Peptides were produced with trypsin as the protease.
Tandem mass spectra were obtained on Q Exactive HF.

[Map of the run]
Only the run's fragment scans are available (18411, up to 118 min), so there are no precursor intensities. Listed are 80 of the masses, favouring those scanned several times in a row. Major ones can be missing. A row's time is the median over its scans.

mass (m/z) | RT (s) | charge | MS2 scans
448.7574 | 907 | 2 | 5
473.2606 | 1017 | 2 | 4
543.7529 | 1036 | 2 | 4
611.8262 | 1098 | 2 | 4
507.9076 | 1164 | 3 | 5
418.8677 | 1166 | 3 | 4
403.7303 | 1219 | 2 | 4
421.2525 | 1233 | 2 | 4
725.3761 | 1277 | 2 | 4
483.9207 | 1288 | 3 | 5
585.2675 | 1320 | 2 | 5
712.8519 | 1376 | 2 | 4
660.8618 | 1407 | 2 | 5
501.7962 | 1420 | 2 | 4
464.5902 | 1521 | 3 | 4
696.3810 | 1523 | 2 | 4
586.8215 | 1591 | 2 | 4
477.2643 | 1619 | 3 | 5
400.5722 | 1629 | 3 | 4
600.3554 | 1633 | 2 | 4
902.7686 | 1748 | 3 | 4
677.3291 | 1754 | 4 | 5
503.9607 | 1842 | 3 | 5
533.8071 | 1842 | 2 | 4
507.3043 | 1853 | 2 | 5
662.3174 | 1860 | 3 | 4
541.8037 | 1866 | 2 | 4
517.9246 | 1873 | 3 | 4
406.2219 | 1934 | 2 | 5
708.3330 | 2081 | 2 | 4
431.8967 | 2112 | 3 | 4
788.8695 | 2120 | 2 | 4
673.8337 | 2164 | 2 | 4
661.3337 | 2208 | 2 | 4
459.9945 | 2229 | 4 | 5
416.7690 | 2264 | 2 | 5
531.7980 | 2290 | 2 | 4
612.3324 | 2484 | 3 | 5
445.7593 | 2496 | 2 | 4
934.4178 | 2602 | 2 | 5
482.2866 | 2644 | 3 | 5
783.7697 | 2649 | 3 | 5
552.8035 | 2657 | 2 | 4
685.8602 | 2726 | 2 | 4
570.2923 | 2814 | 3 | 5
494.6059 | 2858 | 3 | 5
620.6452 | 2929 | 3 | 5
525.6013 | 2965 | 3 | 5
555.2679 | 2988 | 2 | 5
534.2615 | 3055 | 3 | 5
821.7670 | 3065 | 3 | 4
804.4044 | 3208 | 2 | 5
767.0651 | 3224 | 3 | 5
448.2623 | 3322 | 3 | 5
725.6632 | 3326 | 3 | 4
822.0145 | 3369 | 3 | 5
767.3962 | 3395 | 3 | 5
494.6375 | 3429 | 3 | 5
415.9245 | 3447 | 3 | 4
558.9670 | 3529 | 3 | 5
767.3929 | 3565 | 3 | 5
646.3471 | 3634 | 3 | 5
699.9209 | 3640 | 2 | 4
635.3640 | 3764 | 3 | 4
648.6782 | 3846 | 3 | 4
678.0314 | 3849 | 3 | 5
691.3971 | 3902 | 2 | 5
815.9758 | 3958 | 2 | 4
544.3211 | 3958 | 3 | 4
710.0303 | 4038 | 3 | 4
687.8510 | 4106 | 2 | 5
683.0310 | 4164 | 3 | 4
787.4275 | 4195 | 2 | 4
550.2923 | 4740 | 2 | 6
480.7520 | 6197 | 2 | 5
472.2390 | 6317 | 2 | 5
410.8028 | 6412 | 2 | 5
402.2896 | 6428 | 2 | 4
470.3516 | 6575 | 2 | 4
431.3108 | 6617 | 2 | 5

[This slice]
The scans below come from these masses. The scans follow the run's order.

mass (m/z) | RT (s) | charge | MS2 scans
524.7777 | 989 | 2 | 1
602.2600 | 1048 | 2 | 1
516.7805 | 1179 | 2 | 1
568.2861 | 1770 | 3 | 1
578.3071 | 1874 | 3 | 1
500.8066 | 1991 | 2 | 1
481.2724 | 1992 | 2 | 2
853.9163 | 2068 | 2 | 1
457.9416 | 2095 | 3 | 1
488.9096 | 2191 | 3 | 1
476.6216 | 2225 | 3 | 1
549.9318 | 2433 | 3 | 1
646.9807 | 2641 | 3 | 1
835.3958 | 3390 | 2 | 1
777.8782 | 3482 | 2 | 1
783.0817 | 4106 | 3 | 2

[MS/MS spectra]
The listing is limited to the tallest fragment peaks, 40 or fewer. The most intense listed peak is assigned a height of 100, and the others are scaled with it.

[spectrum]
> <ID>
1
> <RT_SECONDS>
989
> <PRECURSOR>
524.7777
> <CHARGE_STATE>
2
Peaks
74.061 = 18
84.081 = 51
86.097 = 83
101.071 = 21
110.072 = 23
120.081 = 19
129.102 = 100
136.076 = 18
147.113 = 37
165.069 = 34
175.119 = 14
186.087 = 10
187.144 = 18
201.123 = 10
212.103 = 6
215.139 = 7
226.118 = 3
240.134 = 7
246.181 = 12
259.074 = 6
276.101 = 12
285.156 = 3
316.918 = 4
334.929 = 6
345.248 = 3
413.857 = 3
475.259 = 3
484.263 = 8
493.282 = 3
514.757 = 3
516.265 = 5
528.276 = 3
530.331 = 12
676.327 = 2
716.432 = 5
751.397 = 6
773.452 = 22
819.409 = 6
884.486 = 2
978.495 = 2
Assignment: M(+15.99)QGSVANVVK
Reliability: very strong
Explained peaks: 147.113 [y1], 246.181 [y2], 345.248 [y3], 530.331 [y5], 716.432 [y7], 773.452 [y8], 276.101 [b2], 129.102 [y1-H2O], 884.486 [y9-NH3], 212.103 [b2-CH4SO], 259.074 [b2-NH3], 516.265 [parent-NH3²⁺], 84.081 [immonium K-NH3], 101.071 [immonium Q]

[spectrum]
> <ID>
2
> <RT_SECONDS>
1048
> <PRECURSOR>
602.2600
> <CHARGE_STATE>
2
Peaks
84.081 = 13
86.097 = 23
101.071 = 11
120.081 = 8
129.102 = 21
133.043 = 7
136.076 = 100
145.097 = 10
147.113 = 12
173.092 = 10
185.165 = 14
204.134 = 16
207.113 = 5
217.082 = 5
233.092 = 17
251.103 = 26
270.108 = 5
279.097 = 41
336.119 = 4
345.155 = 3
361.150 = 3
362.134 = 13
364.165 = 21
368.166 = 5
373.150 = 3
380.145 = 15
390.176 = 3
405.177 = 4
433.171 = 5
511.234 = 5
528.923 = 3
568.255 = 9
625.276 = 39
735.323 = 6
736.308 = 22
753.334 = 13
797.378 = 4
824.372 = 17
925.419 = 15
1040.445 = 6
Assignment: YDTAQGGFC(+57.02)GK
Reliability: very strong
Explained peaks: 147.113 [y1], 204.134 [y2], 364.165 [y3], 511.234 [y4], 568.255 [y5], 625.276 [y6], 753.334 [y7], 824.372 [y8], 925.419 [y9], 1040.445 [y10], 279.097 [b2], 380.145 [b3], 129.102 [y1-H2O], 736.308 [y7-NH3], 362.134 [b3-H2O], 433.171 [b4-H2O], 251.103 [a2], 145.097 [internal TA-CO], 173.092 [internal TA], 217.082 [internal DT], 390.176 [internal QGGF], 84.081 [immonium K-NH3], 101.071 [immonium Q], 120.081 [immonium F], 133.043 [immonium C(cam)], 136.076 [immonium Y]

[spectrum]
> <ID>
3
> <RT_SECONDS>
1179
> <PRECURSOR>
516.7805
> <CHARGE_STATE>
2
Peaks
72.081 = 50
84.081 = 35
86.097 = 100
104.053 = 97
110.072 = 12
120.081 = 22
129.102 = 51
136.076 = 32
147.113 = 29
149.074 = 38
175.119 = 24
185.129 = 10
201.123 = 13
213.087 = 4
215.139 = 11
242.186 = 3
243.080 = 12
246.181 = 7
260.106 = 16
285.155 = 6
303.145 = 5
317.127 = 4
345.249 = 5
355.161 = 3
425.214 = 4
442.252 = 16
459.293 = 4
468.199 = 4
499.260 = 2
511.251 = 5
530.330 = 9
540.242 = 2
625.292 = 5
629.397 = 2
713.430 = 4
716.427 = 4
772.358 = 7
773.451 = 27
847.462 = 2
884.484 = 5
Against scan 1, this peptide measures about 15.99 Da lighter. The peaks in common include scan 1's y1, y2, y3, y5, y7 and y8. Shifted by that mass: scan 1's b2 to 260.106.
Assignment: MQGSVANVVK
Reliability: very strong
Explained peaks: 147.113 [y1], 246.181 [y2], 345.249 [y3], 459.293 [y4], 530.330 [y5], 629.397 [y6], 716.427 [y7], 773.451 [y8], 260.106 [b2], 317.127 [b3], 129.102 [y1-H2O], 884.484 [y9-NH3], 442.252 [y9-H2O²⁺], 243.080 [b2-NH3], 285.155 [internal VAN], 72.081 [immonium V], 84.081 [immonium K-NH3], 104.053 [immonium M]

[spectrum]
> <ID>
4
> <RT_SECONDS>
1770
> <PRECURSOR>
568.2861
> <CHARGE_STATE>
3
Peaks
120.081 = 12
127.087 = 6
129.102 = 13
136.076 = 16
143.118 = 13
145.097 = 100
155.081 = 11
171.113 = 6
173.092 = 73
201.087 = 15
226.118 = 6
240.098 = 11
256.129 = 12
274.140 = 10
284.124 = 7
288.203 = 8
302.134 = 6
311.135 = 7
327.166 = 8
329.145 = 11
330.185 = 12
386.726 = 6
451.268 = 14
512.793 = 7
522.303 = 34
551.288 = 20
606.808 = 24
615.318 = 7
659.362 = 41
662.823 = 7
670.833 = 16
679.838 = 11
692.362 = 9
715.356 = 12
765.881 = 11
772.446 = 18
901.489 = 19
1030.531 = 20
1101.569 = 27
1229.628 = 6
Assignment: TATAEQAEEIHAYIR
Reliability: very strong
Explained peaks: 288.203 [y2], 451.268 [y3], 522.303 [y4], 659.362 [y5], 330.185 [y5²⁺], 772.446 [y6], 386.726 [y6²⁺], 901.489 [y7], 1030.531 [y8], 1101.569 [y9], 551.288 [y9²⁺], 1229.628 [y10], 615.318 [y10²⁺], 679.838 [y11²⁺], 715.356 [y12²⁺], 765.881 [y13²⁺], 173.092 [b2], 274.140 [b3], 606.808 [y10-NH3²⁺], 670.833 [y11-H2O²⁺], 155.081 [b2-H2O], 256.129 [b3-H2O], 327.166 [b4-H2O], 145.097 [a2], 201.087 [internal AE], 284.124 [internal TAE-H2O], 302.134 [internal TAE], 311.135 [internal AEQ-H2O], 329.145 [internal AEQ], 136.076 [immonium Y]

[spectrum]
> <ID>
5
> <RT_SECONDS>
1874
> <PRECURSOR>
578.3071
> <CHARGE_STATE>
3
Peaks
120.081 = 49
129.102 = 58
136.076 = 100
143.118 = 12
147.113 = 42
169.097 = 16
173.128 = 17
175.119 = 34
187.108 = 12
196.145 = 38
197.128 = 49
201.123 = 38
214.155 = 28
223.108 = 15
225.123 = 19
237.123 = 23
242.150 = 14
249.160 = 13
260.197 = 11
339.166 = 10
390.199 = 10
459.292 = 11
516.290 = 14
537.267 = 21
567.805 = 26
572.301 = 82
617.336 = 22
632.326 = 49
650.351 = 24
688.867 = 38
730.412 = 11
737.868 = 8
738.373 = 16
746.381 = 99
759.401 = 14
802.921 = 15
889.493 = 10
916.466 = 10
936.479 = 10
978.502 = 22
Assignment: QLDIERPTYTNLNR
Reliability: very strong
Explained peaks: 175.119 [y1], 516.290 [y4], 617.336 [y5], 978.502 [y8], 567.805 [y9²⁺], 632.326 [y10²⁺], 688.867 [y11²⁺], 746.381 [y12²⁺], 802.921 [y13²⁺], 242.150 [b2], 737.868 [y12-NH3²⁺], 225.123 [b2-NH3], 339.166 [b3-H2O], 738.373 [b6-NH3], 936.479 [b8-NH3], 214.155 [a2], 572.301 [parent-H2O³⁺], 136.076 [immonium Y]

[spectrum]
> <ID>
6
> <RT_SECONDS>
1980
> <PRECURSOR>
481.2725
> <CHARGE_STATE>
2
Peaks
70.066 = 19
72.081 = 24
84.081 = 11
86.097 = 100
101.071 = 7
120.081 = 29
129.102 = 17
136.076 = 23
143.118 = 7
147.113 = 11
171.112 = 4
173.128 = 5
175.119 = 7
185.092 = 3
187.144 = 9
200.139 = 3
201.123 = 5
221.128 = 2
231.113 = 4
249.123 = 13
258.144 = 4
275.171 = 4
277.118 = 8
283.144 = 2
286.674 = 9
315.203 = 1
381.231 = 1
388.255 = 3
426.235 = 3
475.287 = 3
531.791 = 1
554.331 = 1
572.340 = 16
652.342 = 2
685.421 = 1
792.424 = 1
Assignment: EFIPSIQK
Reliability: very strong
Explained peaks: 147.113 [y1], 275.171 [y2], 388.255 [y3], 475.287 [y4], 572.340 [y5], 286.674 [y5²⁺], 685.421 [y6], 277.118 [b2], 129.102 [y1-H2O], 258.144 [y2-NH3], 554.331 [y5-H2O], 249.123 [a2], 173.128 [internal SI-CO], 185.092 [internal PS], 201.123 [internal SI], 426.235 [internal PSIQ], 70.066 [immonium P], 84.081 [immonium K-NH3], 86.097 [immonium L/I], 101.071 [immonium Q], 120.081 [immonium F]

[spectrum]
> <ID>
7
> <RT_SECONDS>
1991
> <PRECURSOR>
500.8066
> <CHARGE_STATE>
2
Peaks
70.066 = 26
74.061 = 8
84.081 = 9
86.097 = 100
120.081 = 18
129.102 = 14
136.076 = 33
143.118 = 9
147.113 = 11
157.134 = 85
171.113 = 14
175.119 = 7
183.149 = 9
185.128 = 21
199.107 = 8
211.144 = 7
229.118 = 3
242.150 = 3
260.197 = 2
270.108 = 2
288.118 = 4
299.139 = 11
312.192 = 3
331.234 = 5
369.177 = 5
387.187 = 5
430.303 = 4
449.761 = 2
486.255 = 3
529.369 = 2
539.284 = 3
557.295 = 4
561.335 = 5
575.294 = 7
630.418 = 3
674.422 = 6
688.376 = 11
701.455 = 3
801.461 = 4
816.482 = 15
Assignment: ALDATVVAIK
Reliability: very strong
Explained peaks: 147.113 [y1], 260.197 [y2], 331.234 [y3], 430.303 [y4], 529.369 [y5], 630.418 [y6], 701.455 [y7], 816.482 [y8], 185.128 [b2], 129.102 [y1-H2O], 157.134 [a2], 143.118 [internal VA-CO], 171.113 [internal VA], 229.118 [internal LD], 270.108 [internal DAT-H2O], 288.118 [internal DAT], 387.187 [internal DATV], 74.061 [immonium T], 84.081 [immonium K-NH3], 86.097 [immonium L/I]

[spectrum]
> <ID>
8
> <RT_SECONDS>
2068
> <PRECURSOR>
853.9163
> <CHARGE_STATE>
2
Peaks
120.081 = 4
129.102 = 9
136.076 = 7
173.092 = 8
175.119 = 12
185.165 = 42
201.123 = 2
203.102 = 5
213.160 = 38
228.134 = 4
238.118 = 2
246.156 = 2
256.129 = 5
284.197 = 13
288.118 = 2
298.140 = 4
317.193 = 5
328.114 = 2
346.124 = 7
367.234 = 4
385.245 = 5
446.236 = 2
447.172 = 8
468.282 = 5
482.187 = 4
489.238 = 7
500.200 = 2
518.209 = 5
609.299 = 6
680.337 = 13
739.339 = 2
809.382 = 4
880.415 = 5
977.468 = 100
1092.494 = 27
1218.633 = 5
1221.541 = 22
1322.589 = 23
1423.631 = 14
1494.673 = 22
Assignment: VIATTEDPAEAYEAAR
Reliability: very strong
Explained peaks: 175.119 [y1], 246.156 [y2], 317.193 [y3], 446.236 [y4], 609.299 [y5], 680.337 [y6], 809.382 [y7], 880.415 [y8], 977.468 [y9], 489.238 [y9²⁺], 1092.494 [y10], 1221.541 [y11], 1322.589 [y12], 1423.631 [y13], 1494.673 [y14], 213.160 [b2], 284.197 [b3], 385.245 [b4], 367.234 [b4-H2O], 468.282 [b5-H2O], 185.165 [a2], 173.092 [internal AT], 203.102 [internal TT], 298.140 [internal PAE], 328.114 [internal TED-H2O], 346.124 [internal TED], 447.172 [internal TTED], 136.076 [immonium Y]

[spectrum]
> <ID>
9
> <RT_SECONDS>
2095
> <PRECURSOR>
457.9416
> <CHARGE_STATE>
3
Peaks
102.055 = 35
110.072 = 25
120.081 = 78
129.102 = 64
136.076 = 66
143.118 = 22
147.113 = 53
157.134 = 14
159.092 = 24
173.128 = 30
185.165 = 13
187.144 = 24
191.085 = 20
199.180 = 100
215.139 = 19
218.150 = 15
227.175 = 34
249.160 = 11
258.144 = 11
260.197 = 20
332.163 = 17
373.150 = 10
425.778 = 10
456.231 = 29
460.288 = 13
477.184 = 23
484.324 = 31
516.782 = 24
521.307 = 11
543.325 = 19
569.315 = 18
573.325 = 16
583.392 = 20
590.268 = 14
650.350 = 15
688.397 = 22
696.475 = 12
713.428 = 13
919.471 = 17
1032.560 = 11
Assignment: ILILDDKETIAK
Reliability: strong
Explained peaks: 147.113 [y1], 218.150 [y2], 919.471 [y8], 1032.560 [y9], 516.782 [y9²⁺], 573.325 [y10²⁺], 227.175 [b2], 129.102 [y1-H2O], 199.180 [a2], 102.055 [immonium E]

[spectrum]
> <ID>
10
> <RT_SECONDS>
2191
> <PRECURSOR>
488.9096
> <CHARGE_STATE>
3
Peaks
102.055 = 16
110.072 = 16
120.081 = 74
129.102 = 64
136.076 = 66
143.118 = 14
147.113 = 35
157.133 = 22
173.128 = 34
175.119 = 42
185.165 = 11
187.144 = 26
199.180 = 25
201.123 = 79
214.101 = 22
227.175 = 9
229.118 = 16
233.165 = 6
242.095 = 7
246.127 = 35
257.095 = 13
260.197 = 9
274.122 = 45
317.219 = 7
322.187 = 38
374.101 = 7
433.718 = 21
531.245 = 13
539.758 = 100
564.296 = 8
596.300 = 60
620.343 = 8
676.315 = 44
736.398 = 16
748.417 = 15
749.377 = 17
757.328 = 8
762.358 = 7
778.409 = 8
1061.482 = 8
Assignment: LC(+57.02)IPDRVC(+57.02)EFR
Reliability: very strong
Explained peaks: 175.119 [y1], 322.187 [y2], 433.718 [y6²⁺], 539.758 [y8²⁺], 596.300 [y9²⁺], 676.315 [y10²⁺], 274.122 [b2], 1061.482 [y8-NH3], 531.245 [y8-NH3²⁺], 246.127 [a2], 757.328 [internal PDRVC(+57.02)E], 102.055 [immonium E], 120.081 [immonium F]

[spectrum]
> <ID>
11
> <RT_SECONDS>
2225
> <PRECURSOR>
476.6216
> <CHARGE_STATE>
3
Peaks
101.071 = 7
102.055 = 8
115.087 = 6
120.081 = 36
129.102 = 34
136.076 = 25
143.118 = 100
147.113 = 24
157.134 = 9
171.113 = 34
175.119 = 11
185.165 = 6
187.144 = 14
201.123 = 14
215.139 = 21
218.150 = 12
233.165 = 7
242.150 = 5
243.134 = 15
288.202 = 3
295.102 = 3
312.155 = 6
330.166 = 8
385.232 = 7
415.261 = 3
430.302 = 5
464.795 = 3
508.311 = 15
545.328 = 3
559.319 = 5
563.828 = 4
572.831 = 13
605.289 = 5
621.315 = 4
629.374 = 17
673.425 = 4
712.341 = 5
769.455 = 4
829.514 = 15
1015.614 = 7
Assignment: AVLESVGVKDVLAK
Reliability: very strong
Explained peaks: 147.113 [y1], 218.150 [y2], 430.302 [y4], 545.328 [y5], 673.425 [y6], 829.514 [y8], 415.261 [y8²⁺], 464.795 [y9²⁺], 1015.614 [y10], 508.311 [y10²⁺], 572.831 [y11²⁺], 629.374 [y12²⁺], 171.113 [b2], 129.102 [y1-H2O], 201.123 [y2-NH3], 563.828 [y11-H2O²⁺], 143.118 [a2], 215.139 [internal LE-CO], 243.134 [internal LE], 312.155 [internal LES-H2O], 330.166 [internal LES], 102.055 [immonium E]

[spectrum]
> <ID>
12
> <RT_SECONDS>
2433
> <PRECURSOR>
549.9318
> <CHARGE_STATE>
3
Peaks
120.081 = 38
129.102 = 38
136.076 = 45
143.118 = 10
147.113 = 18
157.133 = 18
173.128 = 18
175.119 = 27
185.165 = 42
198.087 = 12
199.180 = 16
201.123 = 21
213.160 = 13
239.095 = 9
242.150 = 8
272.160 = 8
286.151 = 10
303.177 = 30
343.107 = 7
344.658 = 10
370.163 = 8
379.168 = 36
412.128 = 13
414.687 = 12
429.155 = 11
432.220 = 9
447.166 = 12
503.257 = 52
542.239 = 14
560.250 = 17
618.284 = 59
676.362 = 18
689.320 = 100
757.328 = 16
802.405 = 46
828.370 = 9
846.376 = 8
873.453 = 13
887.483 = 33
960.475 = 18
Assignment: QC(+57.02)ASLQSAIADAEQR
Reliability: very strong
Explained peaks: 175.119 [y1], 303.177 [y2], 432.220 [y3], 503.257 [y4], 618.284 [y5], 689.320 [y6], 802.405 [y7], 960.475 [y9], 447.166 [b4], 560.250 [b5], 846.376 [b8], 286.151 [y2-NH3], 343.107 [b3-NH3], 429.155 [b4-H2O], 542.239 [b5-H2O], 757.328 [b7-H2O], 828.370 [b8-H2O], 173.128 [internal SL-CO], 201.123 [internal SL], 242.150 [internal LQ], 272.160 [internal ASL]

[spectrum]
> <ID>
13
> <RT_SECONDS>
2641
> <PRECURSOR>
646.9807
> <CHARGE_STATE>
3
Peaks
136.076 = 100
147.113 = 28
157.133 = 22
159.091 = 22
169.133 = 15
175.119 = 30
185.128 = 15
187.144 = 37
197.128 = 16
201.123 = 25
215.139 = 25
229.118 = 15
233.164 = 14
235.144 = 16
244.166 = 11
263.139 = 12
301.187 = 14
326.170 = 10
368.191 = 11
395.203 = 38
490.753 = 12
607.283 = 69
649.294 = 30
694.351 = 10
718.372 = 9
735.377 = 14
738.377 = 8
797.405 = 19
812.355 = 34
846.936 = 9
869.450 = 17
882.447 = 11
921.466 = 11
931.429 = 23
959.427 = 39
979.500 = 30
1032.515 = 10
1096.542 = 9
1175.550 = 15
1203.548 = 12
Assignment: SREFEYFPFKPDGYR via the M+1 peak
Reliability: very strong
Explained peaks: 175.119 [y1], 395.203 [y3], 607.283 [y5], 735.377 [y6], 368.191 [y6²⁺], 882.447 [y7], 979.500 [y8], 649.294 [b5], 812.355 [b6], 959.427 [b7], 1203.548 [b9], 931.429 [a7], 1175.550 [a9], 136.076 [immonium Y]

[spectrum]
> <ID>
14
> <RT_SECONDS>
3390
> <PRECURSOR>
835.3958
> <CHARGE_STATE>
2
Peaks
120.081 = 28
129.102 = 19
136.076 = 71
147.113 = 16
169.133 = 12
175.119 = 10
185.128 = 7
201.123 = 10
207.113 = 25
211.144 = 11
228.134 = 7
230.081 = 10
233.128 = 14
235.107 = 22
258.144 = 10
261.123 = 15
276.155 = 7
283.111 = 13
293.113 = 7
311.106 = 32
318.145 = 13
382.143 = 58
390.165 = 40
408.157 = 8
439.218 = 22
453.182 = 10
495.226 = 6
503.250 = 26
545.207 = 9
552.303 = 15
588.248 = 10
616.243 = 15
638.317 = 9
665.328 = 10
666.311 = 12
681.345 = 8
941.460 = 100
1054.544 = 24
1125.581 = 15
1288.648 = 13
Assignment: AYM(+15.99)YAIPYELYEK
Reliability: very strong
Explained peaks: 147.113 [y1], 276.155 [y2], 439.218 [y3], 552.303 [y4], 681.345 [y5], 941.460 [y7], 1054.544 [y8], 1125.581 [y9], 1288.648 [y10], 235.107 [b2], 382.143 [b3], 545.207 [b4], 616.243 [b5], 129.102 [y1-H2O], 258.144 [y2-H2O], 318.145 [b3-CH4SO], 665.328 [b6-CH4SO], 207.113 [a2], 588.248 [a5], 185.128 [internal AI], 211.144 [internal IP], 233.128 [internal PY-CO], 261.123 [internal PY], 283.111 [internal YM(+15.99)-CO], 293.113 [internal YE], 311.106 [internal YM(+15.99)], 390.165 [internal PYE], 495.226 [internal M(+15.99)YAI], 503.250 [internal IPYE], 666.311 [internal PYELY], 136.076 [immonium Y]

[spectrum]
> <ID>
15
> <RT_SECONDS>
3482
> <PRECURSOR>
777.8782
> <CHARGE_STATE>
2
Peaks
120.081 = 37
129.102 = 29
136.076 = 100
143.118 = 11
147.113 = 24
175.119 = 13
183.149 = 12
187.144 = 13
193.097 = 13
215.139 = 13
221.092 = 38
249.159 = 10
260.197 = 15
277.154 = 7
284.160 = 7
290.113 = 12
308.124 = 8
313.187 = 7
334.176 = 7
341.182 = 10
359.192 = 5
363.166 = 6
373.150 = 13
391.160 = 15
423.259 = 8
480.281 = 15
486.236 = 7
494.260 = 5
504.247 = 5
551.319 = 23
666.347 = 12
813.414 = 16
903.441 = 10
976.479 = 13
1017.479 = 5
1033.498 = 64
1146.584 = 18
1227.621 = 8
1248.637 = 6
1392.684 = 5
Assignment: YGSTLGYFDAGYLK
Reliability: very strong
Explained peaks: 147.113 [y1], 260.197 [y2], 423.259 [y3], 480.281 [y4], 551.319 [y5], 666.347 [y6], 813.414 [y7], 976.479 [y8], 1033.498 [y9], 1146.584 [y10], 221.092 [b2], 308.124 [b3], 129.102 [y1-H2O], 290.113 [b3-H2O], 391.160 [b4-H2O], 504.247 [b5-H2O], 193.097 [a2], 187.144 [internal TL-CO], 215.139 [internal TL], 249.159 [internal YL-CO], 277.154 [internal YL], 334.176 [internal LGY], 359.192 [internal GSTL], 120.081 [immonium F], 136.076 [immonium Y]

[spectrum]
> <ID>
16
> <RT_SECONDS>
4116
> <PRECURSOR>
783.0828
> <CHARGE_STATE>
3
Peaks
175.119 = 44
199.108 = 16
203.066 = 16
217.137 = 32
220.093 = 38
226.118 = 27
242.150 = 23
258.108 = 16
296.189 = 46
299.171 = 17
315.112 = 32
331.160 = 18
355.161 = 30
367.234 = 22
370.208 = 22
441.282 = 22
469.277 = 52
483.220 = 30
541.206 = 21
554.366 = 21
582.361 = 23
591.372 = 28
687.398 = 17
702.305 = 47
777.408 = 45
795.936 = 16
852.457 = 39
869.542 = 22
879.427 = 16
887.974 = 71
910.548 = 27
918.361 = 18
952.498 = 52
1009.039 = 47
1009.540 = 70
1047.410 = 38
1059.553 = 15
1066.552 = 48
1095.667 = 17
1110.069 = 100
Assignment: KSDLEANSEALIQEIDFLRR
Reliability: strong
Explained peaks: 175.119 [y1], 591.372 [y4], 296.189 [y4²⁺], 687.398 [y11²⁺], 852.457 [y14²⁺], 887.974 [y15²⁺], 952.498 [y16²⁺], 1009.039 [y17²⁺], 1066.552 [y18²⁺], 1110.069 [y19²⁺], 331.160 [b3], 1059.553 [y8-NH3], 199.108 [b2-NH3], 777.408 [parent-NH3³⁺], 203.066 [internal SD], 242.150 [internal IQ], 258.108 [internal QE], 1009.540 [y17²⁺ iso1]

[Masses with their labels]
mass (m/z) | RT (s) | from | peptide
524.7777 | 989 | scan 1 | M(+15.99)QGSVANVVK
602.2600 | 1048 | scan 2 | YDTAQGGFC(+57.02)GK
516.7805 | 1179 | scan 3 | MQGSVANVVK
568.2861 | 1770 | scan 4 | TATAEQAEEIHAYIR
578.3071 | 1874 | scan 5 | QLDIERPTYTNLNR
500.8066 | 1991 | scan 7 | ALDATVVAIK
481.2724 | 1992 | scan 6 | EFIPSIQK
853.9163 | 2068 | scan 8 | VIATTEDPAEAYEAAR
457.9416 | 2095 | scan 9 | ILILDDKETIAK
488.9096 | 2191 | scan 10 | LC(+57.02)IPDRVC(+57.02)EFR
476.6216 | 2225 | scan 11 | AVLESVGVKDVLAK
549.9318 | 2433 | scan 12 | QC(+57.02)ASLQSAIADAEQR
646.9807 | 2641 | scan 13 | SREFEYFPFKPDGYR via the M+1 peak
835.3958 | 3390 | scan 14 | AYM(+15.99)YAIPYELYEK
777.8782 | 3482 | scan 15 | YGSTLGYFDAGYLK
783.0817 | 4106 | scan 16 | KSDLEANSEALIQEIDFLRR